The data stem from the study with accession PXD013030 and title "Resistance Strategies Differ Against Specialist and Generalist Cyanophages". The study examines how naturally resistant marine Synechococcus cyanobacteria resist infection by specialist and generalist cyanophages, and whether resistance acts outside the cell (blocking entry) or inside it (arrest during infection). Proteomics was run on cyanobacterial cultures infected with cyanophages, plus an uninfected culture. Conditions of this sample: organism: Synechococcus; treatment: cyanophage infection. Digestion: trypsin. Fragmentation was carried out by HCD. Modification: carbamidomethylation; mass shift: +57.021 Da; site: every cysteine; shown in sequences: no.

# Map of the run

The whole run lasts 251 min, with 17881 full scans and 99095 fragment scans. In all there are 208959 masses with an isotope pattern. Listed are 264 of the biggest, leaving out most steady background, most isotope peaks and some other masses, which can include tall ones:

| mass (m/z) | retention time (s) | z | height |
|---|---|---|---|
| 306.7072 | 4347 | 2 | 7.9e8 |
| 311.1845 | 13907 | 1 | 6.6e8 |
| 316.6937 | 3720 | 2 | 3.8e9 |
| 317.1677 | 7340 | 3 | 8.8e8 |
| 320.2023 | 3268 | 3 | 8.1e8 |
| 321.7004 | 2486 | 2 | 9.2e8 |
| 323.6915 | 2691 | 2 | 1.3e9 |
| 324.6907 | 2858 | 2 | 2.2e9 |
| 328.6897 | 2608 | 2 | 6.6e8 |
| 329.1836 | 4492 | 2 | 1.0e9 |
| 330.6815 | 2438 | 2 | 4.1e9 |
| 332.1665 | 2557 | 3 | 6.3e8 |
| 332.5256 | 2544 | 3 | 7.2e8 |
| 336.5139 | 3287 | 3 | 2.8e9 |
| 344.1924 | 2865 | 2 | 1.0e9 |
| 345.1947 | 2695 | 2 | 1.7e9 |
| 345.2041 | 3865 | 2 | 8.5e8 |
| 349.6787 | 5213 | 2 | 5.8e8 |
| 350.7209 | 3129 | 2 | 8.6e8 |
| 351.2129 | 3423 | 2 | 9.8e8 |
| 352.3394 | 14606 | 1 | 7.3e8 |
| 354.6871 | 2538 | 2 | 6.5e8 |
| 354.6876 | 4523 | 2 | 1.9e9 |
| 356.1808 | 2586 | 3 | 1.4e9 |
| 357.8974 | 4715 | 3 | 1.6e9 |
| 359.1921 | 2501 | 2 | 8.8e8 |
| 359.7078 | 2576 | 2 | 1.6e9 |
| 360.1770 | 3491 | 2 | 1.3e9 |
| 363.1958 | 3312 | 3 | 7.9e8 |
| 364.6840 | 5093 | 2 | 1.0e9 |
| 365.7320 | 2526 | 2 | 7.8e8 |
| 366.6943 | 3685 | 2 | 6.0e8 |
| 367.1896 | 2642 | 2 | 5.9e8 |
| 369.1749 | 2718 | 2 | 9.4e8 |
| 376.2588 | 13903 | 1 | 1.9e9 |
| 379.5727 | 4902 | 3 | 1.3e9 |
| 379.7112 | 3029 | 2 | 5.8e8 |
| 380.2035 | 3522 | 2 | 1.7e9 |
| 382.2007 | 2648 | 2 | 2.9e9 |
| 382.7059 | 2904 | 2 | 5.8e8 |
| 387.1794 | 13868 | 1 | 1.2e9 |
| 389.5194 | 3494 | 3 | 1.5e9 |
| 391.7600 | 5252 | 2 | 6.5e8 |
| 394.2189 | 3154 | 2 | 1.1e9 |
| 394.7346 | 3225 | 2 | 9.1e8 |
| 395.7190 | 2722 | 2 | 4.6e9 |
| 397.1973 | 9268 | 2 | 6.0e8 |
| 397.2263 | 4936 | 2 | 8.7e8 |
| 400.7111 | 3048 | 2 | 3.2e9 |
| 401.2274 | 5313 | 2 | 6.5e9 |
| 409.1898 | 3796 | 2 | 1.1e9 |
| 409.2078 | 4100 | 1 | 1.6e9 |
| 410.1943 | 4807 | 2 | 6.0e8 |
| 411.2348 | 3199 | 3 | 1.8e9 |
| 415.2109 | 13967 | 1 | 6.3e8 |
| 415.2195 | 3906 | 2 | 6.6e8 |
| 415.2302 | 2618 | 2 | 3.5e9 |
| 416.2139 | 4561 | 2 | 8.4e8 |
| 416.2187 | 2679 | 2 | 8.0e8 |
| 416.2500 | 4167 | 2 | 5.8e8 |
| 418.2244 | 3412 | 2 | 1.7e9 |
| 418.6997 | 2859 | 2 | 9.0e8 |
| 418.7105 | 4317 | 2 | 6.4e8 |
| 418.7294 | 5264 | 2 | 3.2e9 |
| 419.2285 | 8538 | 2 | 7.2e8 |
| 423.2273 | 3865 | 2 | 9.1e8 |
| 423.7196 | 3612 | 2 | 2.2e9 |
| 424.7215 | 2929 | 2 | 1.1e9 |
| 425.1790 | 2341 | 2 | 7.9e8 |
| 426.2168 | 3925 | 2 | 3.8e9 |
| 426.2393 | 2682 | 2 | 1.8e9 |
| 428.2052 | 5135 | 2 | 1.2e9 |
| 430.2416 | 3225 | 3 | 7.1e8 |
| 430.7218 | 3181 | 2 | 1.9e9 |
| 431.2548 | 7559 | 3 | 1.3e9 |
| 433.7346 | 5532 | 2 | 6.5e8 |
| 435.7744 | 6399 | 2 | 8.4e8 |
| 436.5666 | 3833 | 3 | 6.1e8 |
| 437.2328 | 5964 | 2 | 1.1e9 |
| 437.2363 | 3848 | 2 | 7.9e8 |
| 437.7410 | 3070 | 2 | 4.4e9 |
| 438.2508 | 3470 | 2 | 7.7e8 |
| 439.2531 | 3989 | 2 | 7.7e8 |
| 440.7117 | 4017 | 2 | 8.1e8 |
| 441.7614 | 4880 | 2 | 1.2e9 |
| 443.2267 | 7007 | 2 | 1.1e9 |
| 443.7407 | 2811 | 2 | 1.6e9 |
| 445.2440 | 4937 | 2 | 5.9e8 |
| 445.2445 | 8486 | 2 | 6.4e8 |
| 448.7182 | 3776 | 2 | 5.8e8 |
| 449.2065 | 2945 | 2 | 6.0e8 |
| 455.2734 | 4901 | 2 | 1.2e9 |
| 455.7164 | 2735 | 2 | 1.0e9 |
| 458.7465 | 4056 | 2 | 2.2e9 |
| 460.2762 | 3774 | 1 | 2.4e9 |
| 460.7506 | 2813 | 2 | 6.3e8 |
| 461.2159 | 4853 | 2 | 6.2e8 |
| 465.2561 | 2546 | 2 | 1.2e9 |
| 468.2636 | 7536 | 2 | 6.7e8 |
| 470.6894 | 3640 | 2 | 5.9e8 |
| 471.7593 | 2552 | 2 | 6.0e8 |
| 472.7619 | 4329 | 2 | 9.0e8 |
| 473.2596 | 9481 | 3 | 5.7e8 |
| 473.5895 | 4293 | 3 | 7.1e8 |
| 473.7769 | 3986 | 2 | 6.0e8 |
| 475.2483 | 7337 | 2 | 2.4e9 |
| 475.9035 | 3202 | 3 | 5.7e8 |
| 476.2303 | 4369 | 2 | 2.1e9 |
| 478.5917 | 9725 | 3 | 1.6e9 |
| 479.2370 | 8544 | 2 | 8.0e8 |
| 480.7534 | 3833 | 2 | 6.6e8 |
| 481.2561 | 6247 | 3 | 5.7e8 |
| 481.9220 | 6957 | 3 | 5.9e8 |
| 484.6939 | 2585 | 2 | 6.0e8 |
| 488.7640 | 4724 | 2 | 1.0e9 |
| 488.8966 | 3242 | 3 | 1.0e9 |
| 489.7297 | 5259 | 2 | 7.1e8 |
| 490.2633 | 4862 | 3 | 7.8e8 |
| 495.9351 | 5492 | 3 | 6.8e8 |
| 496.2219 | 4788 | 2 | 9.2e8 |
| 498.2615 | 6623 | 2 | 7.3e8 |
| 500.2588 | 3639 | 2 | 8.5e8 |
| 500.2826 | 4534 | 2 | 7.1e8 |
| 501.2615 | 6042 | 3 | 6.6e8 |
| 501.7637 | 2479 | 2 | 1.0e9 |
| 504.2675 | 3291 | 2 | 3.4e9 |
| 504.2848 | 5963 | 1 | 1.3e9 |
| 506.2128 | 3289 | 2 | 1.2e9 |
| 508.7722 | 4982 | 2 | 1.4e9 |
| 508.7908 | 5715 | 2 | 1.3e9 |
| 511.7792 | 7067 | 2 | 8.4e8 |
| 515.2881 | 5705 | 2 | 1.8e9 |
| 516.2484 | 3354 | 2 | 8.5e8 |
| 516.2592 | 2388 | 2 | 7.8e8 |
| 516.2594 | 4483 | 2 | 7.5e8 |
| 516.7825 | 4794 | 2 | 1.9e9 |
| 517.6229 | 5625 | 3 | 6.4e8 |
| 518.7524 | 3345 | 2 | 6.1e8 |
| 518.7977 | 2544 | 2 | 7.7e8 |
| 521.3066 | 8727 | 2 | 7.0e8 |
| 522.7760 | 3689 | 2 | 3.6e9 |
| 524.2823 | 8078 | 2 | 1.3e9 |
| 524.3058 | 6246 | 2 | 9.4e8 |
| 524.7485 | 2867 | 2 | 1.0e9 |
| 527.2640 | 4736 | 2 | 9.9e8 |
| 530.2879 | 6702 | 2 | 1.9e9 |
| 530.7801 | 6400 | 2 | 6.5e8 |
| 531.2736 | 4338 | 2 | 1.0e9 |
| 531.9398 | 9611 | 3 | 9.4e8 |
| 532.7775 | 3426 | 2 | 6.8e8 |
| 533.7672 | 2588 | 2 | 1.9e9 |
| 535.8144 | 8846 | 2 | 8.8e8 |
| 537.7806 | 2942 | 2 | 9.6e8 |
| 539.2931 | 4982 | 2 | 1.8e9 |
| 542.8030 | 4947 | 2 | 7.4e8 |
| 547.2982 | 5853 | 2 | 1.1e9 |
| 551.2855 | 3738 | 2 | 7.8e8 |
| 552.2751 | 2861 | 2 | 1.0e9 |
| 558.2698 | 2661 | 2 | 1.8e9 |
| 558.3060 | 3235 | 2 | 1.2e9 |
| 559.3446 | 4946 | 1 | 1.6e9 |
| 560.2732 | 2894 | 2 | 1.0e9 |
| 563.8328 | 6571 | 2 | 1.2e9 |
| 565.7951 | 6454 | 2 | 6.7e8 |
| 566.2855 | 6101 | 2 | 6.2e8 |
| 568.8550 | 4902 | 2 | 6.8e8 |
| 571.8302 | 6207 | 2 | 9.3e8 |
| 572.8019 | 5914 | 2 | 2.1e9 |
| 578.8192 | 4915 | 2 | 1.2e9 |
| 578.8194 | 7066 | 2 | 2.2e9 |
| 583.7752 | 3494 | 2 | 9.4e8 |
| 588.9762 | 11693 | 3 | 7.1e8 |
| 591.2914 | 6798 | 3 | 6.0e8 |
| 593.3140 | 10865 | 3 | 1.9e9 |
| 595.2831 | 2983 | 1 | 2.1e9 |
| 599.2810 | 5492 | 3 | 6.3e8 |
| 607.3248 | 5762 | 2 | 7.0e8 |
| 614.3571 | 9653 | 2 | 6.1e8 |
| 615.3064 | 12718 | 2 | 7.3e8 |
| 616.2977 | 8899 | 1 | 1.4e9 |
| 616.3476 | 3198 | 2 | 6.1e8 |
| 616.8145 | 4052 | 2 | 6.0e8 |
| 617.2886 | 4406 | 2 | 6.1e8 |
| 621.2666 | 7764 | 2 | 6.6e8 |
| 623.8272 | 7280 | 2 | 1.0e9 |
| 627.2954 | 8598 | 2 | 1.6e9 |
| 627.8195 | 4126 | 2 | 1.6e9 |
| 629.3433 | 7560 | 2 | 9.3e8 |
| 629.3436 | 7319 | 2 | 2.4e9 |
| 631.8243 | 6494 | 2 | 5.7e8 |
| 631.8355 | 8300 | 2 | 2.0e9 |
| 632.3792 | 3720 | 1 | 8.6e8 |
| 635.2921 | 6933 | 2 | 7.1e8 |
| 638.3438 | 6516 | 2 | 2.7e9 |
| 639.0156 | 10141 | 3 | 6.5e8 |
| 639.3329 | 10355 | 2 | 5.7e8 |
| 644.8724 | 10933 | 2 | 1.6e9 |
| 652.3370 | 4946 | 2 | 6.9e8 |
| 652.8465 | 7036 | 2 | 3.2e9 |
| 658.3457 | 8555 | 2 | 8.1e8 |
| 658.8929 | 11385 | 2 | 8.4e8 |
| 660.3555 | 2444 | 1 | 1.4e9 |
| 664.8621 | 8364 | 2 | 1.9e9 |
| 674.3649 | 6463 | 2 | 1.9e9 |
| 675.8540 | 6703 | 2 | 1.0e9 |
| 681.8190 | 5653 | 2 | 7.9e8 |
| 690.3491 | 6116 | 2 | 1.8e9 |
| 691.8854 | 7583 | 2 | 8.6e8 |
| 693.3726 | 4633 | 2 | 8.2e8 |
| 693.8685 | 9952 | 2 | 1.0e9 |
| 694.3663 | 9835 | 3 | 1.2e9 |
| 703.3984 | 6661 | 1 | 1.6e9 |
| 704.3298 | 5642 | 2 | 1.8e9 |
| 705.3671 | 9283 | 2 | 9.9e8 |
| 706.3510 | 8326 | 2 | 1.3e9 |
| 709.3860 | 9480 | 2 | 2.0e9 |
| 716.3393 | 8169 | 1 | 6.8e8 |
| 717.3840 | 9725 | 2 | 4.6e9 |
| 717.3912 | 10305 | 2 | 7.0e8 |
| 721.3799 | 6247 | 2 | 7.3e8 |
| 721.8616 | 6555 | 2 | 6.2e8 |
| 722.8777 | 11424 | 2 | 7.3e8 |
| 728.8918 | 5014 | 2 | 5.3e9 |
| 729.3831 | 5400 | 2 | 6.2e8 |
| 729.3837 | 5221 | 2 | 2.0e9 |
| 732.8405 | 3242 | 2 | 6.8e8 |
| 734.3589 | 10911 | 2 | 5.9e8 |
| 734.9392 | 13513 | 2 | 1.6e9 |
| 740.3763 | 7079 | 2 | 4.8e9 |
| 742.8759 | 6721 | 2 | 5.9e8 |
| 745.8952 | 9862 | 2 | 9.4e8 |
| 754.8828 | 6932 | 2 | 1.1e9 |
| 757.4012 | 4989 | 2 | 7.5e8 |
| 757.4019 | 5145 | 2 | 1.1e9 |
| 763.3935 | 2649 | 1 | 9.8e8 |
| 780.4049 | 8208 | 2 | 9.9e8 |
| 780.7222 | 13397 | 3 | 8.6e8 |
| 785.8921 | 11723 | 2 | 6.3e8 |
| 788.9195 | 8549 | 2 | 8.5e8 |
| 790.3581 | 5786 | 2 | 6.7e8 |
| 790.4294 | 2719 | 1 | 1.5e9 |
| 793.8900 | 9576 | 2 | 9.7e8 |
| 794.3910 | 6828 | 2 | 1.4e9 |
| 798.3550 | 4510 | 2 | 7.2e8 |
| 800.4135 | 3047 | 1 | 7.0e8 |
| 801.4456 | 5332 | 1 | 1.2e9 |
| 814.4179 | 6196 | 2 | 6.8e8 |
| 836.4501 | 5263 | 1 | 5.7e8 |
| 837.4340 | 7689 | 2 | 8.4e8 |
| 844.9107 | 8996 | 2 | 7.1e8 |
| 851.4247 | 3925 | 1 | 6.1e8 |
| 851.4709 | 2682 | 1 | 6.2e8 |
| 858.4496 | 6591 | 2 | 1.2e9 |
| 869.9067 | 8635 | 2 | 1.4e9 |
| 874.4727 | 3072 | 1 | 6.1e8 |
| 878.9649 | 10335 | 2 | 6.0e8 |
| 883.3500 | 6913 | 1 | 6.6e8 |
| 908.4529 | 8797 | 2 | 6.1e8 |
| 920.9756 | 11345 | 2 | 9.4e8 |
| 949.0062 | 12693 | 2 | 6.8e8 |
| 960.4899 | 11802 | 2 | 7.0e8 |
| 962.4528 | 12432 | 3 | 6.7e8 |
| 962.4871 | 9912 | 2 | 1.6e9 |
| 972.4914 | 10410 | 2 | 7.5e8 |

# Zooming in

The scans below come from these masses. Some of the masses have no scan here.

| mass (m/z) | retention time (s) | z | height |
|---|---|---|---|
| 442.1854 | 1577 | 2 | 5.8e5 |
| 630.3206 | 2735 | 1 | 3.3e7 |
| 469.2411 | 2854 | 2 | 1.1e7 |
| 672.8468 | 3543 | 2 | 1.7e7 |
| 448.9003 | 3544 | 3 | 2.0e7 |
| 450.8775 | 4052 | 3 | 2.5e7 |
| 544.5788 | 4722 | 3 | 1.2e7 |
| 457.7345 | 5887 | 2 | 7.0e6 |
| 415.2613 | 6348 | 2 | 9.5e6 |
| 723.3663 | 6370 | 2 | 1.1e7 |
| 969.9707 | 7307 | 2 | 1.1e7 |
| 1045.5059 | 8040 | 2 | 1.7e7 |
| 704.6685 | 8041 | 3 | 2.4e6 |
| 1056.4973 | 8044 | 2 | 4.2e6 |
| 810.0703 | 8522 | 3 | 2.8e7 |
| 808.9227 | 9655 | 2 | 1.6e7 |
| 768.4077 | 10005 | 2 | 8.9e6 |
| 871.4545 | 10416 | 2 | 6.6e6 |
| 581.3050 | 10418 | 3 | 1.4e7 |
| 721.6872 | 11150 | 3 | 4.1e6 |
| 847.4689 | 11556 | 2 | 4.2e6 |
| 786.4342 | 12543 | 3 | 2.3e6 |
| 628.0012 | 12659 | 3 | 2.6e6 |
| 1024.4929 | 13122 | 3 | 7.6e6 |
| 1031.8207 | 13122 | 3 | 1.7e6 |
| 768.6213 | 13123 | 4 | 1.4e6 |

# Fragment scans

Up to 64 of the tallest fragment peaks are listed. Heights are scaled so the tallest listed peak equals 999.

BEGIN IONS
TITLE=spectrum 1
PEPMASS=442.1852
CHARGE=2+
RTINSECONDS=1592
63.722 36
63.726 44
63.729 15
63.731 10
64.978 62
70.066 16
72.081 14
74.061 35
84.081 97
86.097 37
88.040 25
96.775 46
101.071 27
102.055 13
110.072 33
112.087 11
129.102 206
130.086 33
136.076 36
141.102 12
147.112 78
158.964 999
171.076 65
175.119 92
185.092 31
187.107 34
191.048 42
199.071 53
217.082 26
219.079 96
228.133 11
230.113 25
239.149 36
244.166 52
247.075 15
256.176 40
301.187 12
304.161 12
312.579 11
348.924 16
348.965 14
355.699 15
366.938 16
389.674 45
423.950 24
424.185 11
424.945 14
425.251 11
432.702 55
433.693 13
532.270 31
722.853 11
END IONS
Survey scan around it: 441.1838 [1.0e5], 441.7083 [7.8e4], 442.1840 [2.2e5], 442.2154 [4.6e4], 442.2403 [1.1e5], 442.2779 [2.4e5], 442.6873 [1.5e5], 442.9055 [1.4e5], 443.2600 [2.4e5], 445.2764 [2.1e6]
Annotated peaks: no ion series assigned
Best match: no confident match

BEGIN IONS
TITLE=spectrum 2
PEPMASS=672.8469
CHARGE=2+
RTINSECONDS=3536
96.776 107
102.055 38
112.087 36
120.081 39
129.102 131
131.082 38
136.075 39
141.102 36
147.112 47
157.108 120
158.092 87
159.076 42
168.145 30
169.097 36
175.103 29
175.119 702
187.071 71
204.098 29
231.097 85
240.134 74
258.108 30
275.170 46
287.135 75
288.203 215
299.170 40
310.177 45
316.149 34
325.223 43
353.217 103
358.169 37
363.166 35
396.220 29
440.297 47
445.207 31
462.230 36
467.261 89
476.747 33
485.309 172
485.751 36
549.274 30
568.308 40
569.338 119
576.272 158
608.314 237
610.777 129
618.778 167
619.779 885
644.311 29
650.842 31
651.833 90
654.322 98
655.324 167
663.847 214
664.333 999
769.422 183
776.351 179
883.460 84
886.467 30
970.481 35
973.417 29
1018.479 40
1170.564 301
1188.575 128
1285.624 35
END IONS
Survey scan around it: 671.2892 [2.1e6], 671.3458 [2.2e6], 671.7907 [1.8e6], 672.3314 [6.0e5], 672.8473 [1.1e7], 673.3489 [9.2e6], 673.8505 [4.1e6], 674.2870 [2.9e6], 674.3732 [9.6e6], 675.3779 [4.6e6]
Annotated peaks:
175.119: y1 +R
462.230: y4 +SAE
576.272: y5 +N
776.351: y7 +AE
1018.479: y9 +LE
1188.575: y11 +AV
440.297: b4
569.338: b5 +E
769.422: b7 +AE
883.460: b8 +N
485.751: b9(2+) +S
1170.564: b11 +AE
157.108: y1-H2O
158.092: y1-NH3
287.135: y2-NH3
358.169: y3-NH3
445.207: y4-NH3
476.747: b9-H2O(2+)
664.333: precursor-NH3(2+)
131.082: int. SA-CO
159.076: int. SA
102.055: Imm-E
112.087: Imm-R-NH3
Best match: RAVLEAENSAER, 0.99

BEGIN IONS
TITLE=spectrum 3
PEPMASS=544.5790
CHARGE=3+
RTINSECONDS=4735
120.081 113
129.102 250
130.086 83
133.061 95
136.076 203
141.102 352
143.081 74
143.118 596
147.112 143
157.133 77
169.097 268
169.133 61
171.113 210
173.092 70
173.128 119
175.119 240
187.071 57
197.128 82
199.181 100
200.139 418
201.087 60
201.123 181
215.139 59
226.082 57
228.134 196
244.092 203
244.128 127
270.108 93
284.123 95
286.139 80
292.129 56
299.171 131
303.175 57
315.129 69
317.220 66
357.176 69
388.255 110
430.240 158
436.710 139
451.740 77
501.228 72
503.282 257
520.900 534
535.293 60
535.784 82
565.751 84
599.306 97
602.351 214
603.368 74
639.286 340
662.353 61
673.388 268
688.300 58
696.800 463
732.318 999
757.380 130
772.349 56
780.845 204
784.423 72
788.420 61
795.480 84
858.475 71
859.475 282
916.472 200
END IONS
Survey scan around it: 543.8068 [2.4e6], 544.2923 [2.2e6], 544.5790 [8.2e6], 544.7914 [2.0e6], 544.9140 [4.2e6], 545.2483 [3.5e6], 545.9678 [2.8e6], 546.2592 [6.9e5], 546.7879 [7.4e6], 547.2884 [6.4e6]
Annotated peaks:
175.119: y1 +R
436.710: y7(2+)
501.228: y8(2+) +E
565.751: y9(2+) +E
639.286: y10(2+) +F
696.800: y11(2+) +D
732.318: y12(2+) +A
780.845: y13(2+) +P
520.900: y13(3+)
169.097: b2 +AP
141.102: a2
284.123: int. PAD
120.081: Imm-F
Best match: APADFEEMRGHSER, 0.99

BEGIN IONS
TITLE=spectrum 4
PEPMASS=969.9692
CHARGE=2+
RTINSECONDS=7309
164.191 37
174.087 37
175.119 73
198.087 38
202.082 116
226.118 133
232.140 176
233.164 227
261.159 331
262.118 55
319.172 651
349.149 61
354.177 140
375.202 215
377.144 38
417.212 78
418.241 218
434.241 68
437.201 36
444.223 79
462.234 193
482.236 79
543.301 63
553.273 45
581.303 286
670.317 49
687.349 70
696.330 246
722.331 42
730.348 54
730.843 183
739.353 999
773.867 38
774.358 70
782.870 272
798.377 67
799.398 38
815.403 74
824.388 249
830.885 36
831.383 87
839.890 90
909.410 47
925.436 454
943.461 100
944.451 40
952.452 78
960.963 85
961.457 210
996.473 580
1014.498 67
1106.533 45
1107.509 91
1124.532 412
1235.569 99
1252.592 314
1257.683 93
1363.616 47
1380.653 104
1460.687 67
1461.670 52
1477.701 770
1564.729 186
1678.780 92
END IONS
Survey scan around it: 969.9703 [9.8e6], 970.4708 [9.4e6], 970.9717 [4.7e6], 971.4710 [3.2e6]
Annotated peaks:
175.119: y1 +R
232.140: y2 +G
319.172: y3 +S
418.241: y4 +V
581.303: y5 +Y
696.330: y6 +D
824.388: y7 +Q
925.436: y8 +T
996.473: y9 +A
1124.532: y10 +Q
1252.592: y11 +Q
1380.653: y12 +Q
1477.701: y13 +P
739.353: y13(2+)
1564.729: y14 +S
782.870: y14(2+)
1678.780: y15 +N
839.890: y15(2+)
261.159: b2 +IF
375.202: b3 +N
462.234: b4 +S
687.349: b6 +PQ
815.403: b7 +Q
943.461: b8 +Q
1014.498: b9 +A
1107.509: y10-NH3
1235.569: y11-NH3
1363.616: y12-NH3
1460.687: y13-NH3
730.348: y13-H2O(2+)
730.843: y13-NH3(2+)
773.867: y14-H2O(2+)
774.358: y14-NH3(2+)
830.885: y15-H2O(2+)
831.383: y15-NH3(2+)
444.223: b4-H2O
670.317: b6-NH3
798.377: b7-NH3
233.164: a2
434.241: a4
960.963: precursor-H2O(2+)
961.457: precursor-NH3(2+)
174.087: int. NS-CO
202.082: int. NS
226.118: int. PQ
262.118: int. FN
349.149: int. FNS
354.177: int. PQQ
482.236: int. PQQQ
553.273: int. PQQQA
Best match: IFNSPQQQATQDYVSGR, 0.99

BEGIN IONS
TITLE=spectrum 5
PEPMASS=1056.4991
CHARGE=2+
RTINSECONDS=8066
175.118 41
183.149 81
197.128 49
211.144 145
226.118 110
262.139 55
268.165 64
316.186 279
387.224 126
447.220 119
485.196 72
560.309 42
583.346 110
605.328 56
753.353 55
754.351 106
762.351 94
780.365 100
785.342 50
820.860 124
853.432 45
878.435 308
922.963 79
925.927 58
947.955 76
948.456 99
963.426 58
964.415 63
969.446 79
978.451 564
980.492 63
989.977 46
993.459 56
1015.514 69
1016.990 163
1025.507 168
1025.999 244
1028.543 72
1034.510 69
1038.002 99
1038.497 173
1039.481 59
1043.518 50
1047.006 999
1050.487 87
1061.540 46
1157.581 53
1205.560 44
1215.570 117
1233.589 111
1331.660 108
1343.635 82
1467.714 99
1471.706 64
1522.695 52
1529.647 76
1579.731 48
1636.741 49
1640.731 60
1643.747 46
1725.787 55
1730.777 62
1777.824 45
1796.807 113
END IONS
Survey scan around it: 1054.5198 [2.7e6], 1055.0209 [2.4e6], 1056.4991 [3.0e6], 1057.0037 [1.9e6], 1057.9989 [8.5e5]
Annotated peaks:
316.186: y3 +PLS
387.224: y4 +A
583.346: y6 +PV
1157.581: y11
1343.635: y13 +GE
1471.706: y15 +GA
1643.747: y17 +GD
1730.777: y18 +S
1529.647: b16
1796.807: b19 +PVA
Best match: GVPQSGDGAGEEPQPTPVAPLS with a sodium ion in place of a proton (+21.982 Da) (unlocalised), 0.40

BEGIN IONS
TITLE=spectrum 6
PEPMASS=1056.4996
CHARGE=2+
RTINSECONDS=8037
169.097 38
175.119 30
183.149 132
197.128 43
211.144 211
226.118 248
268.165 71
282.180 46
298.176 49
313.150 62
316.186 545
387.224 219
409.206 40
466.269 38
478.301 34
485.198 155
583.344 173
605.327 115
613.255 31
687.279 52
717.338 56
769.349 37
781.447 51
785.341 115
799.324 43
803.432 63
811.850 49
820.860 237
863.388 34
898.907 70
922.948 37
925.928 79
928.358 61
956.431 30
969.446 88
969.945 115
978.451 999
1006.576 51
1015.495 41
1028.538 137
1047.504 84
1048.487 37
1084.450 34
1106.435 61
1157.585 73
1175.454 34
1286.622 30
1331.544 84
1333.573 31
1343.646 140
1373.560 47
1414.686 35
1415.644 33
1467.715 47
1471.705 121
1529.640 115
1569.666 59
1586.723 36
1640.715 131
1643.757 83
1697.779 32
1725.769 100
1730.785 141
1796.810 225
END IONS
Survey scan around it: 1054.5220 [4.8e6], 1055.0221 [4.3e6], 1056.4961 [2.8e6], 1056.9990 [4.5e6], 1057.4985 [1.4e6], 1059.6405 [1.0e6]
Annotated peaks:
316.186: y3 +PLS
387.224: y4 +A
583.344: y6 +PV
781.447: y8 +PT
1157.585: y11 +E[+21.9819]PQ
1286.622: y12 +E
1343.646: y13 +G
1414.686: y14 +A
1471.705: y15 +G
1586.723: y16 +D
1643.757: y17 +G
1730.785: y18 +S
769.349: b9
1106.435: b12 +GEE[+21.9819]
1331.544: b14 +PQ
1529.640: b16 +PT
1725.769: b18 +PV
1796.810: b19 +A
298.176: y3-H2O
1697.779: a18
1047.504: precursor-H2O(2+)
268.165: int. PVA
282.180: int. APL
313.150: int. PQS
466.269: int. PTPVA
478.301: int. PVAPL
485.198: int. PQSGD
Best match: GVPQSGDGAGEEPQPTPVAPLS and a sodium ion in place of a proton (+21.982 Da), position not fixed by the fragments, 0.90

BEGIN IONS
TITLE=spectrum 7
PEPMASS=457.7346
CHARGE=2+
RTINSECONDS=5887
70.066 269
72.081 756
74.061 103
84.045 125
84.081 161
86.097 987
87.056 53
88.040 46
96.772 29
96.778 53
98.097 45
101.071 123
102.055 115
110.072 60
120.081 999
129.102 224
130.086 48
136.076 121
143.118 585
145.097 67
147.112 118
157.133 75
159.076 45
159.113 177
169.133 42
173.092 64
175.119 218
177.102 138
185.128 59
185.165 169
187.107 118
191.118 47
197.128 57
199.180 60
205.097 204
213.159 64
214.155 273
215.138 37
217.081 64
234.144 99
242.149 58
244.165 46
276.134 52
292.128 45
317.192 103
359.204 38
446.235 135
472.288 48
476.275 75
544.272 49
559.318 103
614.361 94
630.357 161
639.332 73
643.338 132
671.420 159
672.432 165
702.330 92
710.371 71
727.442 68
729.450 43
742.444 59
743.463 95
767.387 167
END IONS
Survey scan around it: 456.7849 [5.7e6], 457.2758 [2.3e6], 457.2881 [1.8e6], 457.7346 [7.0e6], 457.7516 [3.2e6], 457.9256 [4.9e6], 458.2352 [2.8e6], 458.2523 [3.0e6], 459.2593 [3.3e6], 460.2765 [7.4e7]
Annotated peaks:
147.112: y1 +K
234.144: y2 +S
476.275: y4 +LE
639.332: y5 +Y
710.371: y6 +A
767.387: y7 +G
205.097: b2 +FG
276.134: b3 +A
129.102: y1-H2O
130.086: y1-NH3
177.102: a2
292.128: int. GAY
84.045: Imm-E-H2O
84.081: Imm-K-NH3
86.097: Imm-L/I
102.055: Imm-E
120.081: Imm-F
136.076: Imm-Y
Best match: FGAYLESK, 0.99
Probable second peptide in the scan: KQASEVVALEAAR, 3+, precursor 457.92. Ions: y1 175.119, y3 317.192, y4 446.235, b5 544.272, y5 559.318, y6 630.357, b6 643.338

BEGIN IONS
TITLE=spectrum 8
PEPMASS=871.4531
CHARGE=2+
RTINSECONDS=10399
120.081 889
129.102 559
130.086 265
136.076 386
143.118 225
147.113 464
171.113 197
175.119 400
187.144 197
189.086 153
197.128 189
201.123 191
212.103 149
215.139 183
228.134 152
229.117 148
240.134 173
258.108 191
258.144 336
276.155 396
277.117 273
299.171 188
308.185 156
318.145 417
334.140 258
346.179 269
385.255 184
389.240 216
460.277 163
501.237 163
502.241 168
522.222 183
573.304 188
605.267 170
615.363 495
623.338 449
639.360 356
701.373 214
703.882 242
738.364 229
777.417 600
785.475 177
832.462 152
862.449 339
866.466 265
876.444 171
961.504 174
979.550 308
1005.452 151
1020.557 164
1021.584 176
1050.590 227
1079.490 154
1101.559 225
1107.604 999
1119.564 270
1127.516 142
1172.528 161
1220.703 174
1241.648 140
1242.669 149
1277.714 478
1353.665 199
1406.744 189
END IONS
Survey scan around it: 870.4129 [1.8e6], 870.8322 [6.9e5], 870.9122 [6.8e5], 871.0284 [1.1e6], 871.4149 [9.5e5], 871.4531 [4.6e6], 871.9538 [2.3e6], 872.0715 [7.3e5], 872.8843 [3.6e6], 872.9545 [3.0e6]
Annotated peaks:
147.113: y1 +K
276.155: y2 +E
389.240: y3 +L
460.277: y4 +A
623.338: y5 +Y
738.364: y6 +D
866.466: y7 +K
979.550: y8 +L
1050.590: y9 +A
1107.604: y10 +G
1220.703: y11 +L
1277.714: y12 +G
639.360: y12(2+)
1406.744: y13 +E
703.882: y13(2+)
777.417: y14(2+) +F
189.086: b2 +ST
522.222: b5 +FEG
876.444: b9
1119.564: b11 +KD
1353.665: b13 +YA
129.102: y1-H2O
130.086: y1-NH3
258.144: y2-H2O
318.145: b3-H2O
1101.559: b11-H2O
862.449: precursor-H2O(2+)
143.118: int. GL-CO
171.113: int. GL
228.134: int. GLG
277.117: int. FE
299.171: int. GLGA
334.140: int. FEG
120.081: Imm-F
136.076: Imm-Y
Best match: STFEGLGALKDYALEK, 0.99

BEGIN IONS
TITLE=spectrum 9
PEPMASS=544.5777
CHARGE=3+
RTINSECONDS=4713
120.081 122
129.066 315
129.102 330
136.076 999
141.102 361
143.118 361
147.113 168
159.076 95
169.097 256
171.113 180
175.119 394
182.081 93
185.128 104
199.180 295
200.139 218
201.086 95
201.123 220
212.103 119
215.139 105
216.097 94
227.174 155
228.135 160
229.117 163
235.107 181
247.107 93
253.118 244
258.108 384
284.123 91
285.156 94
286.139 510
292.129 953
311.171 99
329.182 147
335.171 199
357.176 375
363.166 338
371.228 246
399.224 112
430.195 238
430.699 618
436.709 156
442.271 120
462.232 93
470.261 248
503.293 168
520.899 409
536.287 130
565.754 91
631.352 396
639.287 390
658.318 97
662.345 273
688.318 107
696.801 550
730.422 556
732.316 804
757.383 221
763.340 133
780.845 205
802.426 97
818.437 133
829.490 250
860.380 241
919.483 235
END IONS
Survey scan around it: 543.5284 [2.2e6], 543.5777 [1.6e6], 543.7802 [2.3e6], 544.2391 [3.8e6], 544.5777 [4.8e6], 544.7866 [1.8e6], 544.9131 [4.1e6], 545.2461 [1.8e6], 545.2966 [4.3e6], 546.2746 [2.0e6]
Same precursor as scan 3 and at about the same time. The peaks in common include that scan's y1, y7(2+), y9(2+), y10(2+), y11(2+), y12(2+), y13(2+) and y13(3+).
Annotated peaks:
175.119: y1 +R
436.709: y7(2+)
565.754: y9(2+) +EE
639.287: y10(2+) +F
696.801: y11(2+) +D
732.316: y12(2+) +A
780.845: y13(2+) +P
520.899: y13(3+)
169.097: b2 +AP
141.102: a2
284.123: int. PAD
120.081: Imm-F
Best match: APADFEEMRGHSER, 0.99

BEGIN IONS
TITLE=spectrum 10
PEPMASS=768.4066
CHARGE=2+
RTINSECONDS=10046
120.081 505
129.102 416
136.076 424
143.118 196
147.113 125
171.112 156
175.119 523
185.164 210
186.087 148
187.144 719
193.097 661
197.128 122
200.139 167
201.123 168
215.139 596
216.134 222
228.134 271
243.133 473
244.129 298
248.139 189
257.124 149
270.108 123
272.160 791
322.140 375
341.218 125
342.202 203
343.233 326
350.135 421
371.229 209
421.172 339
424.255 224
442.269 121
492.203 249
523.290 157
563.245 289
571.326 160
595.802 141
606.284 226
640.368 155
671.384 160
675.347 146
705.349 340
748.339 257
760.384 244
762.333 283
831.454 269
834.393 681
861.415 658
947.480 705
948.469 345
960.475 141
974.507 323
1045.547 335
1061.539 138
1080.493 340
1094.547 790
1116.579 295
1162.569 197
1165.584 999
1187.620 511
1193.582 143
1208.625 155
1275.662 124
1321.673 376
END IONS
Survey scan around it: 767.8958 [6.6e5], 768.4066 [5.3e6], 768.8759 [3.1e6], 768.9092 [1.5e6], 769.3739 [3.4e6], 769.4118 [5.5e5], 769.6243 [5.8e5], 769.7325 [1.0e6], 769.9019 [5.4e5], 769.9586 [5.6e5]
Annotated peaks:
175.119: y1 +R
606.284: y5
705.349: y6 +V
834.393: y7 +E
947.480: y8 +I
1094.547: y9 +F
1165.584: y10 +A
1321.673: y12 +GV
215.139: b2 +TL
272.160: b3 +G
371.229: b4 +V
442.269: b5 +A
831.454: b8 +FIE
197.128: b2-H2O
424.255: b5-H2O
571.326: b6-H2O
187.144: a2
343.233: a4
143.118: int. LG-CO
171.112: int. LG
228.134: int. GVA
243.133: int. IE
341.218: int. LGVA
342.202: int. IEV
120.081: Imm-F
Best match: TLGVAFIEVNSETR, 0.99

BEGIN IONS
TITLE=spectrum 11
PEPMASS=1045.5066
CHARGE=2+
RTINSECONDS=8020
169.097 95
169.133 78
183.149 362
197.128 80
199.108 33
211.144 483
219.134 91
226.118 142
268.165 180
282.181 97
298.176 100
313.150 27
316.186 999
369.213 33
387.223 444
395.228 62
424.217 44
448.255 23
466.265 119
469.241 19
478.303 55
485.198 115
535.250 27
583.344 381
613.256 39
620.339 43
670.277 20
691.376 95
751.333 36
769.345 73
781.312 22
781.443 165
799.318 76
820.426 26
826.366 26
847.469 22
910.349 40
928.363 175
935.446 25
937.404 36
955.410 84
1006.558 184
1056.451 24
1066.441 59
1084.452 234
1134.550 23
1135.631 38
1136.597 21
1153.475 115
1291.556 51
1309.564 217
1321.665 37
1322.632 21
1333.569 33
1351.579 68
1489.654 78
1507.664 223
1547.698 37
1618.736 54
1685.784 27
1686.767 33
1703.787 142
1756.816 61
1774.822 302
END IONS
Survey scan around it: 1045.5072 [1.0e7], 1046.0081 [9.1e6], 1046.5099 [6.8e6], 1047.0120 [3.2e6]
Against scan 6, this peptide measures about 21.99 Da lighter. Recurring here: scan 6's b9, y3, y4, y6 and y8. Shifted by that mass: that scan's b12 to 1084.452, b14 to 1309.564, b16 to 1507.664, b18 to 1703.787, b19 to 1774.822.
Annotated peaks:
219.134: y2 +LS
316.186: y3 +P
387.223: y4 +A
583.344: y6 +PV
781.443: y8 +PT
1006.558: y10 +PQ
1321.665: y13 +GEE
469.241: b5
769.345: b9
826.366: b10 +G
955.410: b11 +E
1084.452: b12 +E
1309.564: b14 +PQ
1507.664: b16 +PT
1703.787: b18 +PV
1774.822: b19 +A
298.176: y3-H2O
369.213: y4-H2O
751.333: b9-H2O
937.404: b11-H2O
1066.441: b12-H2O
1291.556: b14-H2O
1489.654: b16-H2O
1685.784: b18-H2O
1686.767: b18-NH3
1756.816: b19-H2O
1056.451: a12
169.097: int. AP
169.133: int. VP-CO
183.149: int. PL-CO
197.128: int. VP
199.108: int. PT
211.144: int. PL
226.118: int. PQ
268.165: int. PVA
282.181: int. APL
313.150: int. PQS
395.228: int. PTPV
424.217: int. PQPT
466.265: int. PTPVA
478.303: int. PVAPL
485.198: int. PQSGD
620.339: int. PQPTPV
Best match: GVPQSGDGAGEEPQPTPVAPLS, 0.90

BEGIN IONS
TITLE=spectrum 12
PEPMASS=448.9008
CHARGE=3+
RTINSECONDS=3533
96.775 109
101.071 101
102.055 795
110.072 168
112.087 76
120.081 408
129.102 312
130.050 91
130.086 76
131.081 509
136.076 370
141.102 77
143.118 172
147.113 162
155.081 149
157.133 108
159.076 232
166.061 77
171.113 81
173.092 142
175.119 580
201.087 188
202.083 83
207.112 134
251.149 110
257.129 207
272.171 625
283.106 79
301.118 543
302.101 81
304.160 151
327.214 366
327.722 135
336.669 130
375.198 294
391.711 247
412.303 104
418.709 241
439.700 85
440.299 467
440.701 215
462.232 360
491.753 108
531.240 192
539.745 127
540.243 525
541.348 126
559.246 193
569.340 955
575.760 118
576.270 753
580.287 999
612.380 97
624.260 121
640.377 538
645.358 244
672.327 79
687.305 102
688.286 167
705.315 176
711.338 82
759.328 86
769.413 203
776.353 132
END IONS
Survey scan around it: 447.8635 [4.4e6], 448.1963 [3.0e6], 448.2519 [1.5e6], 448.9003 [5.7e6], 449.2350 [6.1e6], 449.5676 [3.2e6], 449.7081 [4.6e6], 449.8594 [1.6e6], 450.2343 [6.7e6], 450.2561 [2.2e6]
The same neutral mass as scan 2, at another charge and at about the same time. The peaks in common include that scan's b4, b5, b7, y1, y4, y5 and y7.
Annotated peaks:
175.119: y1 +R
304.160: y2 +E
375.198: y3 +A
462.232: y4 +S
576.270: y5 +N
705.315: y6 +E
776.353: y7 +A
327.214: b3 +RAV
440.299: b4 +L
569.340: b5 +E
640.377: b6 +A
769.413: b7 +E
559.246: y5-NH3
687.305: y6-H2O
688.286: y6-NH3
759.328: y7-NH3
412.303: a4
541.348: a5
612.380: a6
102.055: Imm-E
112.087: Imm-R-NH3
Best match: RAVLEAENSAER, 0.99

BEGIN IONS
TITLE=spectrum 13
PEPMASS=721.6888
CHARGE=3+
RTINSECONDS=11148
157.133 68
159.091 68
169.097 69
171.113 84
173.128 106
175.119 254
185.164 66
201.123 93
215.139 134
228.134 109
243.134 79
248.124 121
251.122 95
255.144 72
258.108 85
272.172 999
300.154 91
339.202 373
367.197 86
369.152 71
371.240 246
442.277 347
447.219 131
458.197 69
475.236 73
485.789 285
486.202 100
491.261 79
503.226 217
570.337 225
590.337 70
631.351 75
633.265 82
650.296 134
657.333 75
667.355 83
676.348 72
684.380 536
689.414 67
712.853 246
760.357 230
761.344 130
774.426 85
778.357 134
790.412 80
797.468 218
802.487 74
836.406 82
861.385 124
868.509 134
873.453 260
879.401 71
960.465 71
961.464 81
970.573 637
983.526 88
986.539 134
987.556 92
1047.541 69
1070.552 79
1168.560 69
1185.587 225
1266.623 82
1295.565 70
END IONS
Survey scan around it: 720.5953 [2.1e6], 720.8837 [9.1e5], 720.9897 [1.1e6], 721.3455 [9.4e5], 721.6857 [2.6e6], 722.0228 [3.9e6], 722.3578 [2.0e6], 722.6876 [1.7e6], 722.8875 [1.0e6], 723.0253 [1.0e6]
Annotated peaks:
175.119: y1 +R
272.172: y2 +P
371.240: y3 +V
442.277: y4 +A
570.337: y5 +Q
684.380: y6 +N
797.468: y7 +L
868.509: y8 +A
983.526: y9 +D
1070.552: y10 +S
1185.587: y11 +D
503.226: b5
650.296: b6 +F
778.357: b7 +Q
879.401: b8 +T
1295.565: b12
255.144: y2-NH3
667.355: y6-NH3
1168.560: y11-NH3
486.202: b5-NH3
633.265: b6-NH3
861.385: b8-H2O
960.465: b9-H2O
475.236: a5
171.113: int. AV
173.128: int. TV-CO
201.123: int. TV
228.134: int. NL
300.154: int. DAL
961.464: b9-H2O M+1
Best match: AGM[+15.9949]NLFQTVDSDALNQAVPR, 0.99

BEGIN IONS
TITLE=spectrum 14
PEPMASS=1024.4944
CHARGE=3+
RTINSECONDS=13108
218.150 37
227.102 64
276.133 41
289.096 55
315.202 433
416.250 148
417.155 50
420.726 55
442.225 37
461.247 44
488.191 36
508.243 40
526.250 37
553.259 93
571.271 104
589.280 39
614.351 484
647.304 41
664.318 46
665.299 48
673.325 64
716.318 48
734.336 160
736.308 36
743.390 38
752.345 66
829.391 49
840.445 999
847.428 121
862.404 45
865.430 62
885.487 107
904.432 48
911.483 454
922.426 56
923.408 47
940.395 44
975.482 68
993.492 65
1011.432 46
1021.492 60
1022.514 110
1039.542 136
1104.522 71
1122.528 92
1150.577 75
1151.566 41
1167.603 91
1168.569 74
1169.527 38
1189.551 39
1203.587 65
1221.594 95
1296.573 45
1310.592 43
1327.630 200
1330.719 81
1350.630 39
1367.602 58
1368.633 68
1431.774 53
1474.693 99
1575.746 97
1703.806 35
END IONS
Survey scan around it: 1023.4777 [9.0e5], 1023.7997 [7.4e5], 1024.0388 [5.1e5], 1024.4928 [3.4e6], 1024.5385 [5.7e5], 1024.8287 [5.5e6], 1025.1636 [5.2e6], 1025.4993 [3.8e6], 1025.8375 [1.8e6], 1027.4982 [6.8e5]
Annotated peaks:
218.150: y2 +AK
315.202: y3 +P
416.250: y4 +T
614.351: y6 +PT
743.390: y7 +E
840.445: y8 +P
420.726: y8(2+)
911.483: y9 +A
1039.542: y10 +Q
1167.603: y11 +Q
1327.630: y12 +C
664.318: y12(2+)
1474.693: y13 +F
1575.746: y14 +T
1703.806: y15 +Q
975.482: y17(2+) +VF
589.280: b6
752.345: b7 +Y
865.430: b8 +L
993.492: b10 +GA
1122.528: b11 +E
1221.594: b12 +V
1022.514: y10-NH3
1150.577: y11-NH3
1310.592: y12-NH3
1151.566: y21-H2O(2+)
442.225: b5-H2O
571.271: b6-H2O
734.336: b7-H2O
904.432: b9-H2O
1104.522: b11-H2O
1203.587: b12-H2O
227.102: int. PE
276.133: int. FQ
289.096: int. CQ
417.155: int. CQQ
488.191: int. CQQA
526.250: int. PEPTT
Best match: SITGTEYLGAEVFQTFCQQAPEPTTPAK, 0.99

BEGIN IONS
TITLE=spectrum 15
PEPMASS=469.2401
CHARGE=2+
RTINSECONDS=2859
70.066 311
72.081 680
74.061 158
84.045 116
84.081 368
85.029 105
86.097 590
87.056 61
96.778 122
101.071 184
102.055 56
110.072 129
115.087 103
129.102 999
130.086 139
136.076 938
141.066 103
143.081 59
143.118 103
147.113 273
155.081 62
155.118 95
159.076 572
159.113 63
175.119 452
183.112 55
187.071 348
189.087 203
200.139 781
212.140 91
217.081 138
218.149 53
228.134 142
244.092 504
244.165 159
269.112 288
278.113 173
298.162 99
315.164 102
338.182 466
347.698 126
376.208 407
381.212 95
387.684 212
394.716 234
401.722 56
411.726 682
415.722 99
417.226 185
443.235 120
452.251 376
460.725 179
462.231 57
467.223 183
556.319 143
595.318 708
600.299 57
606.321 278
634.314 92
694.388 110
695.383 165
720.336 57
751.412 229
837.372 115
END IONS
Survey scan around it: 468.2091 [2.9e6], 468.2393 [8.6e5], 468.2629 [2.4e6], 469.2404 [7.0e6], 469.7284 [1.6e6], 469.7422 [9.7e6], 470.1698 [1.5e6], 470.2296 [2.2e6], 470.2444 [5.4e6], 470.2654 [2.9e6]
Annotated peaks:
175.119: y1 +R
338.182: y2 +Y
467.223: y3 +E
595.318: y4 +K
298.162: y4(2+)
694.388: y5 +V
347.698: y5(2+)
751.412: y6 +G
376.208: y6(2+)
411.726: y7(2+) +A
187.071: b2 +DA
244.092: b3 +G
600.299: b6 +VKE
159.076: a2
460.725: precursor-NH3(2+)
228.134: int. AGV
72.081: Imm-V
84.045: Imm-E-H2O
84.081: Imm-K-NH3
102.055: Imm-E
136.076: Imm-Y
Best match: DAGVKEYR, 0.99

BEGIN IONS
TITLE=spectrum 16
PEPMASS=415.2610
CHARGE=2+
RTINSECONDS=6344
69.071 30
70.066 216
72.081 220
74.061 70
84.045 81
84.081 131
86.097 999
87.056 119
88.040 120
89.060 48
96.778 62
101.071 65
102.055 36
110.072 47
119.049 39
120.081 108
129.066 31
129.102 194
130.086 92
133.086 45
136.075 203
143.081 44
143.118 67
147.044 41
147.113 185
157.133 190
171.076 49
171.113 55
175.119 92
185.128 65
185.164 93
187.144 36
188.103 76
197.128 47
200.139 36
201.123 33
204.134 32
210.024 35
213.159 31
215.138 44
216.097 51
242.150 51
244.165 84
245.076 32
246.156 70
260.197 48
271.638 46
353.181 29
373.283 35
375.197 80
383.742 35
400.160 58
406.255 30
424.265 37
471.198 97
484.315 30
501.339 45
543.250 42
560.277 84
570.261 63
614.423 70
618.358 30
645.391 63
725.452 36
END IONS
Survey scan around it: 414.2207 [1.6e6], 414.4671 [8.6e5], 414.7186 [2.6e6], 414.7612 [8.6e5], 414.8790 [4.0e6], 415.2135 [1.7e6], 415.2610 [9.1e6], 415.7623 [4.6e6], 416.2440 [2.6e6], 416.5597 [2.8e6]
Annotated peaks:
147.113: y1 +K
260.197: y2 +I
373.283: y3 +L
501.339: y4 +Q
614.423: y5 +L
216.097: b2 +NT
129.102: y1-H2O
130.086: y1-NH3
484.315: y4-NH3
87.056: a1
188.103: a2
406.255: precursor-H2O(2+)
74.061: Imm-T
84.045: Imm-Q-NH3
84.081: Imm-K-NH3
86.097: Imm-L/I
101.071: Imm-Q
Best match: NTLQLIK, 0.98
Probable second peptide in the scan: DFHAVIGQEAR, 3+, precursor 414.88. Ions: y1 175.119, y2 246.156, y3 375.197, b3 400.160, b4 471.198, y5 560.277

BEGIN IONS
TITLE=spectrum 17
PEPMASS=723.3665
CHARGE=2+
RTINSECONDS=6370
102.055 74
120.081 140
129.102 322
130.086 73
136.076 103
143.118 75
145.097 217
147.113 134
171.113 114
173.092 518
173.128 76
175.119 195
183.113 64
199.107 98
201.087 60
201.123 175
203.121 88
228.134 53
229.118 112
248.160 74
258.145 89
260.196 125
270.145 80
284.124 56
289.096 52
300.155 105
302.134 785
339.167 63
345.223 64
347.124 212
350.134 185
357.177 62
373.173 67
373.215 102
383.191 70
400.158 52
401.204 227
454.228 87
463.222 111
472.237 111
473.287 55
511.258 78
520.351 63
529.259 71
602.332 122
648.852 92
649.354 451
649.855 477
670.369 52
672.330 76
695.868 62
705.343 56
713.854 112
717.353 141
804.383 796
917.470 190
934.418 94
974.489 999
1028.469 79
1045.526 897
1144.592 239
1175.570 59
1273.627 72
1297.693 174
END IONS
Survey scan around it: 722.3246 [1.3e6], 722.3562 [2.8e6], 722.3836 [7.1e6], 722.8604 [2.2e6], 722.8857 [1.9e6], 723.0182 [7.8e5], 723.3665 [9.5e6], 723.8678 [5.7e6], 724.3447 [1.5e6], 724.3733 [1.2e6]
Annotated peaks:
175.119: y1 +R
345.223: y3 +GI
473.287: y4 +Q
602.332: y5 +E
717.353: y6 +D
804.383: y7 +S
917.470: y8 +I
974.489: y9 +G
1045.526: y10 +A
1144.592: y11 +V
1273.627: y12 +E
173.092: b2 +TA
302.134: b3 +E
401.204: b4 +V
472.237: b5 +A
529.259: b6 +G
284.124: b3-H2O
383.191: b4-H2O
454.228: b5-H2O
511.258: b6-H2O
145.097: a2
143.118: int. VA-CO
171.113: int. VA
173.128: int. IS-CO
183.113: int. IS-H2O
201.087: int. AE
201.123: int. IS
228.134: int. VAG
229.118: int. EV
258.145: int. GIS
300.155: int. AEV
357.177: int. EVAG
373.173: int. GISD
102.055: Imm-E
Best match: TAEVAGISDEQGIR, 0.99

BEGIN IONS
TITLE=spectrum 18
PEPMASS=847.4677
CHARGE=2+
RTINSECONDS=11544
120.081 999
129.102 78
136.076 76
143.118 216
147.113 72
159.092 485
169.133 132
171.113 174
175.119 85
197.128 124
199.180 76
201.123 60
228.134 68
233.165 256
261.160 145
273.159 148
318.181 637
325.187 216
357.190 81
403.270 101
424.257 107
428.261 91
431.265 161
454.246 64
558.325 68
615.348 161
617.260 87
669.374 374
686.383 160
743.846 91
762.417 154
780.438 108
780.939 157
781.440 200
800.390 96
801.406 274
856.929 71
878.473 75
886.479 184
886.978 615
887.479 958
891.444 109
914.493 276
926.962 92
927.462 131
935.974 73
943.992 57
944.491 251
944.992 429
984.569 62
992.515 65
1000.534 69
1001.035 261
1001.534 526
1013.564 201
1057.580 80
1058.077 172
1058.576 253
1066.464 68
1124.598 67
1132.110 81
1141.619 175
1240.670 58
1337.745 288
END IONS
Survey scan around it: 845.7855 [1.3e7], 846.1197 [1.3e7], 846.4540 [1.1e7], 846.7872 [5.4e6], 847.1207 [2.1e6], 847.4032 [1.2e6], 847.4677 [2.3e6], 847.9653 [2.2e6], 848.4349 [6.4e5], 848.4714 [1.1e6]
Annotated peaks:
147.113: y1 +K
558.325: y5
615.348: y6 +G
686.383: y7 +A
801.406: y8 +D
914.493: y9 +L
1013.564: y10 +V
1141.619: y11 +Q
1240.670: y12 +V
1337.745: y13 +P
669.374: y13(2+)
762.417: y14(2+) +W
171.113: b2 +LG
357.190: b3 +W
454.246: b4 +P
780.438: b7 +VQV
129.102: y1-H2O
1124.598: y11-NH3
143.118: a2
325.187: int. PVQ
424.257: int. PVQV
159.092: Imm-W
Best match: LGWPVQVLDAGPSNIK, 0.99

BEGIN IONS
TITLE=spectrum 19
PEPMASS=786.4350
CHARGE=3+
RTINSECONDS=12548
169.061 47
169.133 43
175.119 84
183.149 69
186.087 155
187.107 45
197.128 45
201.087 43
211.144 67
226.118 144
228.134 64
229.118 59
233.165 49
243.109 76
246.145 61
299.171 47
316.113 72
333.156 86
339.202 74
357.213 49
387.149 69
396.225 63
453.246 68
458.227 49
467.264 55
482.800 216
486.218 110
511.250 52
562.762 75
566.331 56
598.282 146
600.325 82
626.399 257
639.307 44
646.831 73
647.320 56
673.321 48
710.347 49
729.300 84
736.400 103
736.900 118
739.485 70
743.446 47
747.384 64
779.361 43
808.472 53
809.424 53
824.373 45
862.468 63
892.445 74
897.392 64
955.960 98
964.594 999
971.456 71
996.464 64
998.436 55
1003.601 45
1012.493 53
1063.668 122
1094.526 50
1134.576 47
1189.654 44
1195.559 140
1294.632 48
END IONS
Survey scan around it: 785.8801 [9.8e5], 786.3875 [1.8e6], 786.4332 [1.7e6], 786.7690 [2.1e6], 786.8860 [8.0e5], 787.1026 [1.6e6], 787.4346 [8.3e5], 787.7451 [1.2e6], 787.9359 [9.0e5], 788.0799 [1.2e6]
Annotated peaks:
175.119: y1 +R
626.399: y5
739.485: y6 +I
964.594: y8 +PQ
482.800: y8(2+)
1063.668: y9 +V
201.087: b2 +AE
316.113: b3 +D
387.149: b4 +A
486.218: b5 +V
729.300: b7 +NE
897.392: b9 +PA
996.464: b10 +V
1195.559: b12 +QA
1294.632: b13 +V
458.227: a5
169.133: int. VP-CO
183.149: int. IP-CO
197.128: int. VP
211.144: int. IP
226.118: int. PQ
228.134: int. VQ
299.171: int. AVQ
339.202: int. PQI
396.225: int. PAVQ
467.264: int. QIPQ
566.331: int. PAVQAV
Best match: AEDAVNEPAVQAVVPQIPQLLR, 0.99

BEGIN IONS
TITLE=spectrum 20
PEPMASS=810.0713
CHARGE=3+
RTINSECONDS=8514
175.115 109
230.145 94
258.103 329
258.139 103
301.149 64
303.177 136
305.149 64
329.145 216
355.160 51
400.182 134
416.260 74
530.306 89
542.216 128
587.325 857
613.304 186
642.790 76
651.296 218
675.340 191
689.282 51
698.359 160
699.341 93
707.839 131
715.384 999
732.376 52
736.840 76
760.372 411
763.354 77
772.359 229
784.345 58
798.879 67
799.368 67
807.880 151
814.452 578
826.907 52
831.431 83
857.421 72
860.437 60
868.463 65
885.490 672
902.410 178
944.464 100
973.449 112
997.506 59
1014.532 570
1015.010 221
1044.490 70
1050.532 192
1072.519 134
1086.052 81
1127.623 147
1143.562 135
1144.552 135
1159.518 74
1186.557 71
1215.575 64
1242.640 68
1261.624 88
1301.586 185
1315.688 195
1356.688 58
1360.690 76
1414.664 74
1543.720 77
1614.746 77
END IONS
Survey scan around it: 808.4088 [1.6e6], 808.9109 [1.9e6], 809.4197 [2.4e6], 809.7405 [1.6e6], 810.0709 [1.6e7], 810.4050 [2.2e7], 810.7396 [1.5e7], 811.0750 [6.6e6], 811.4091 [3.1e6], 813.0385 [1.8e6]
Annotated peaks:
303.177: y2 +QR
416.260: y3 +I
530.306: y4 +N
587.325: y5 +G
715.384: y6 +Q
814.452: y7 +V
885.490: y8 +A
1014.532: y9 +E
1127.623: y10 +L
1242.640: y11 +D
1356.688: y12 +N
1015.010: y18(2+)
1050.532: y19(2+) +A
1086.052: y20(2+) +A
1143.562: y21(2+) +D
329.145: b4
400.182: b5 +A
613.304: b7 +GR
760.372: b8 +F
857.421: b9 +P
944.464: b10 +S
1072.519: b11 +Q
1186.557: b12 +N
1301.586: b13 +D
651.296: b13(2+)
1414.664: b14 +L
707.839: b14(2+)
1543.720: b15 +E
772.359: b15(2+)
1614.746: b16 +A
807.880: b16(2+)
698.359: y6-NH3
868.463: y8-NH3
997.506: y9-NH3
642.790: b13-NH3(2+)
763.354: b15-H2O(2+)
798.879: b16-H2O(2+)
799.368: b16-NH3(2+)
301.149: a4
732.376: a8
542.216: int. PSQND
Best match: AADAAGRFPSQNDLEAVQGNIQR, 0.99

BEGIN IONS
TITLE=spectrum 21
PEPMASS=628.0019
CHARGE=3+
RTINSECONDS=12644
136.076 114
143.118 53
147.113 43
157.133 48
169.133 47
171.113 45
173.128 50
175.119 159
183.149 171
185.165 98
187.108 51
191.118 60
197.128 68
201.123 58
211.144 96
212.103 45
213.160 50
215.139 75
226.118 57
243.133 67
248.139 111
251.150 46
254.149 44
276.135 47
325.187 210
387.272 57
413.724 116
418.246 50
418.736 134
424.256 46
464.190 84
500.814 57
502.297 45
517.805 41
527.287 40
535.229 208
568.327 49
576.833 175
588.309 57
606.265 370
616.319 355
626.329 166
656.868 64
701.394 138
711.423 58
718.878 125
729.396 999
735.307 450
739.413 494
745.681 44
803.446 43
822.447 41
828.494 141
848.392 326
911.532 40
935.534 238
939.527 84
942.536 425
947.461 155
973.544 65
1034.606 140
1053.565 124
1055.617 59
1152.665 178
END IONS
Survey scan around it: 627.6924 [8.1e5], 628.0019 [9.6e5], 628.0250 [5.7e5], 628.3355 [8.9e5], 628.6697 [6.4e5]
Annotated peaks:
175.119: y1 +R
464.190: y3 +CE
535.229: y4 +A
606.265: y5 +A
735.307: y6 +E
848.392: y7 +I
947.461: y8 +V
251.150: b2 +IH
626.329: b5 +FLD
739.413: b6 +I
418.736: b7(2+) +P
935.534: b8 +V
1034.606: b9 +V
517.805: b9(2+)
711.423: a6
Best match: IHFLDIPVVIEAACER, 0.99

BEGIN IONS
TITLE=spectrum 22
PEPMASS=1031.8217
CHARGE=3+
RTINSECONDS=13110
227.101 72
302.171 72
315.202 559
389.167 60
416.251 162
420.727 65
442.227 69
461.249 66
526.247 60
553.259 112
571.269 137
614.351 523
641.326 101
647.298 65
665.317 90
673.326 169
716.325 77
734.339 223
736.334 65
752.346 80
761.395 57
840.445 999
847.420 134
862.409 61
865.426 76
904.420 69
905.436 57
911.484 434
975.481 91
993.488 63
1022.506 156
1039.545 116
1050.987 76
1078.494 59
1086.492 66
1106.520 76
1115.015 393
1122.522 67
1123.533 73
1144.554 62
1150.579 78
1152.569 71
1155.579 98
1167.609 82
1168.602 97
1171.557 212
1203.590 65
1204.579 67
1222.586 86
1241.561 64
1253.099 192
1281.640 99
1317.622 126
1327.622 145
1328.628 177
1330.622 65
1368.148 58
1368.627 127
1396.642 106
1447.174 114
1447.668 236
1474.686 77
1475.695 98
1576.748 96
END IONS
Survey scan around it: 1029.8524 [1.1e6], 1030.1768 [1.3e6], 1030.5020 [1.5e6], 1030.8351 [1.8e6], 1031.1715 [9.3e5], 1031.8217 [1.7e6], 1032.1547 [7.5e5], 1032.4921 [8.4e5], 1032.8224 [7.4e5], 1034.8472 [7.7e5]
Relative to scan 14, the neutral mass is about 21.98 Da heavier. Recurring here: scan 14's y8, y8(2+), y9, y10, y11, y12, y13 and y17(2+).
Annotated peaks:
315.202: y3 +PAK
416.251: y4 +T
614.351: y6 +PT
840.445: y8 +PE
420.727: y8(2+)
911.484: y9 +A
1039.545: y10 +Q
1167.609: y11 +Q
1327.622: y12 +C
1474.686: y13 +F
975.481: y17(2+)
1050.987: y18(2+) +E[+21.9819]
1086.492: y19(2+) +A
1115.015: y20(2+) +G
1171.557: y21(2+) +L
1253.099: y22(2+) +Y
1317.622: y23(2+) +E
1368.148: y24(2+) +T
1396.642: y25(2+) +G
1447.174: y26(2+) +T
302.171: b3 +SIT
752.346: b7
865.426: b8 +L
993.488: b10 +GA
1022.506: y10-NH3
1150.579: y11-NH3
442.227: b5-H2O
571.269: b6-H2O
734.339: b7-H2O
847.420: b8-H2O
227.101: int. PE
389.167: int. TGTE
526.247: int. PEPTT
1168.602: y11 M+1
1328.628: y12 M+1
1447.668: y26(2+) M+1
1475.695: y13 M+1
Best match: SITGTEYLGAEVFQTFCQQAPEPTTPAK plus a sodium ion in place of a proton (+21.982 Da), site not determined, 0.90

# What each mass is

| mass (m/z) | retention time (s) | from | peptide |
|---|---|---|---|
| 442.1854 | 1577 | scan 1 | not assigned |
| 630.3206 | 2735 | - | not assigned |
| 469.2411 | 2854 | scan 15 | DAGVKEYR |
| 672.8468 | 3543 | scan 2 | RAVLEAENSAER |
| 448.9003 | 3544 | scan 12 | RAVLEAENSAER |
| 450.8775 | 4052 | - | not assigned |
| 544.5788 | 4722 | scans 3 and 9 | APADFEEMRGHSER |
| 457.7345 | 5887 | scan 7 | FGAYLESK |
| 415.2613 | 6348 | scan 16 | NTLQLIK |
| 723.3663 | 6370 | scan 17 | TAEVAGISDEQGIR |
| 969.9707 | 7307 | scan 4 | IFNSPQQQATQDYVSGR |
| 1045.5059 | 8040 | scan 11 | GVPQSGDGAGEEPQPTPVAPLS |
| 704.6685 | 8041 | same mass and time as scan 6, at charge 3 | GVPQSGDGAGEEPQPTPVAPLS, carrying a sodium ion in place of a proton (+21.982 Da) at an undetermined site |
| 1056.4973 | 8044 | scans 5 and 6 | GVPQSGDGAGEEPQPTPVAPLS plus a sodium ion in place of a proton (+21.982 Da), site not determined |
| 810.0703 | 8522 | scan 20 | AADAAGRFPSQNDLEAVQGNIQR |
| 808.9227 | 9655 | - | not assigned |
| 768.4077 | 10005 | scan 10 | TLGVAFIEVNSETR |
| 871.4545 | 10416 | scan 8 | STFEGLGALKDYALEK |
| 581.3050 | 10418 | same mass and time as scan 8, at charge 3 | STFEGLGALKDYALEK |
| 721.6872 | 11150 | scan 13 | AGM[+15.9949]NLFQTVDSDALNQAVPR |
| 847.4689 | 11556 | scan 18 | LGWPVQVLDAGPSNIK |
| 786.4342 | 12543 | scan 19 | AEDAVNEPAVQAVVPQIPQLLR |
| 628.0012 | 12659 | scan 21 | IHFLDIPVVIEAACER |
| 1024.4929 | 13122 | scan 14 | SITGTEYLGAEVFQTFCQQAPEPTTPAK |
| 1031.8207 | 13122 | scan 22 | SITGTEYLGAEVFQTFCQQAPEPTTPAK with a sodium ion in place of a proton (+21.982 Da) (unlocalised) |
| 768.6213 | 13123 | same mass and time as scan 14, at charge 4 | SITGTEYLGAEVFQTFCQQAPEPTTPAK |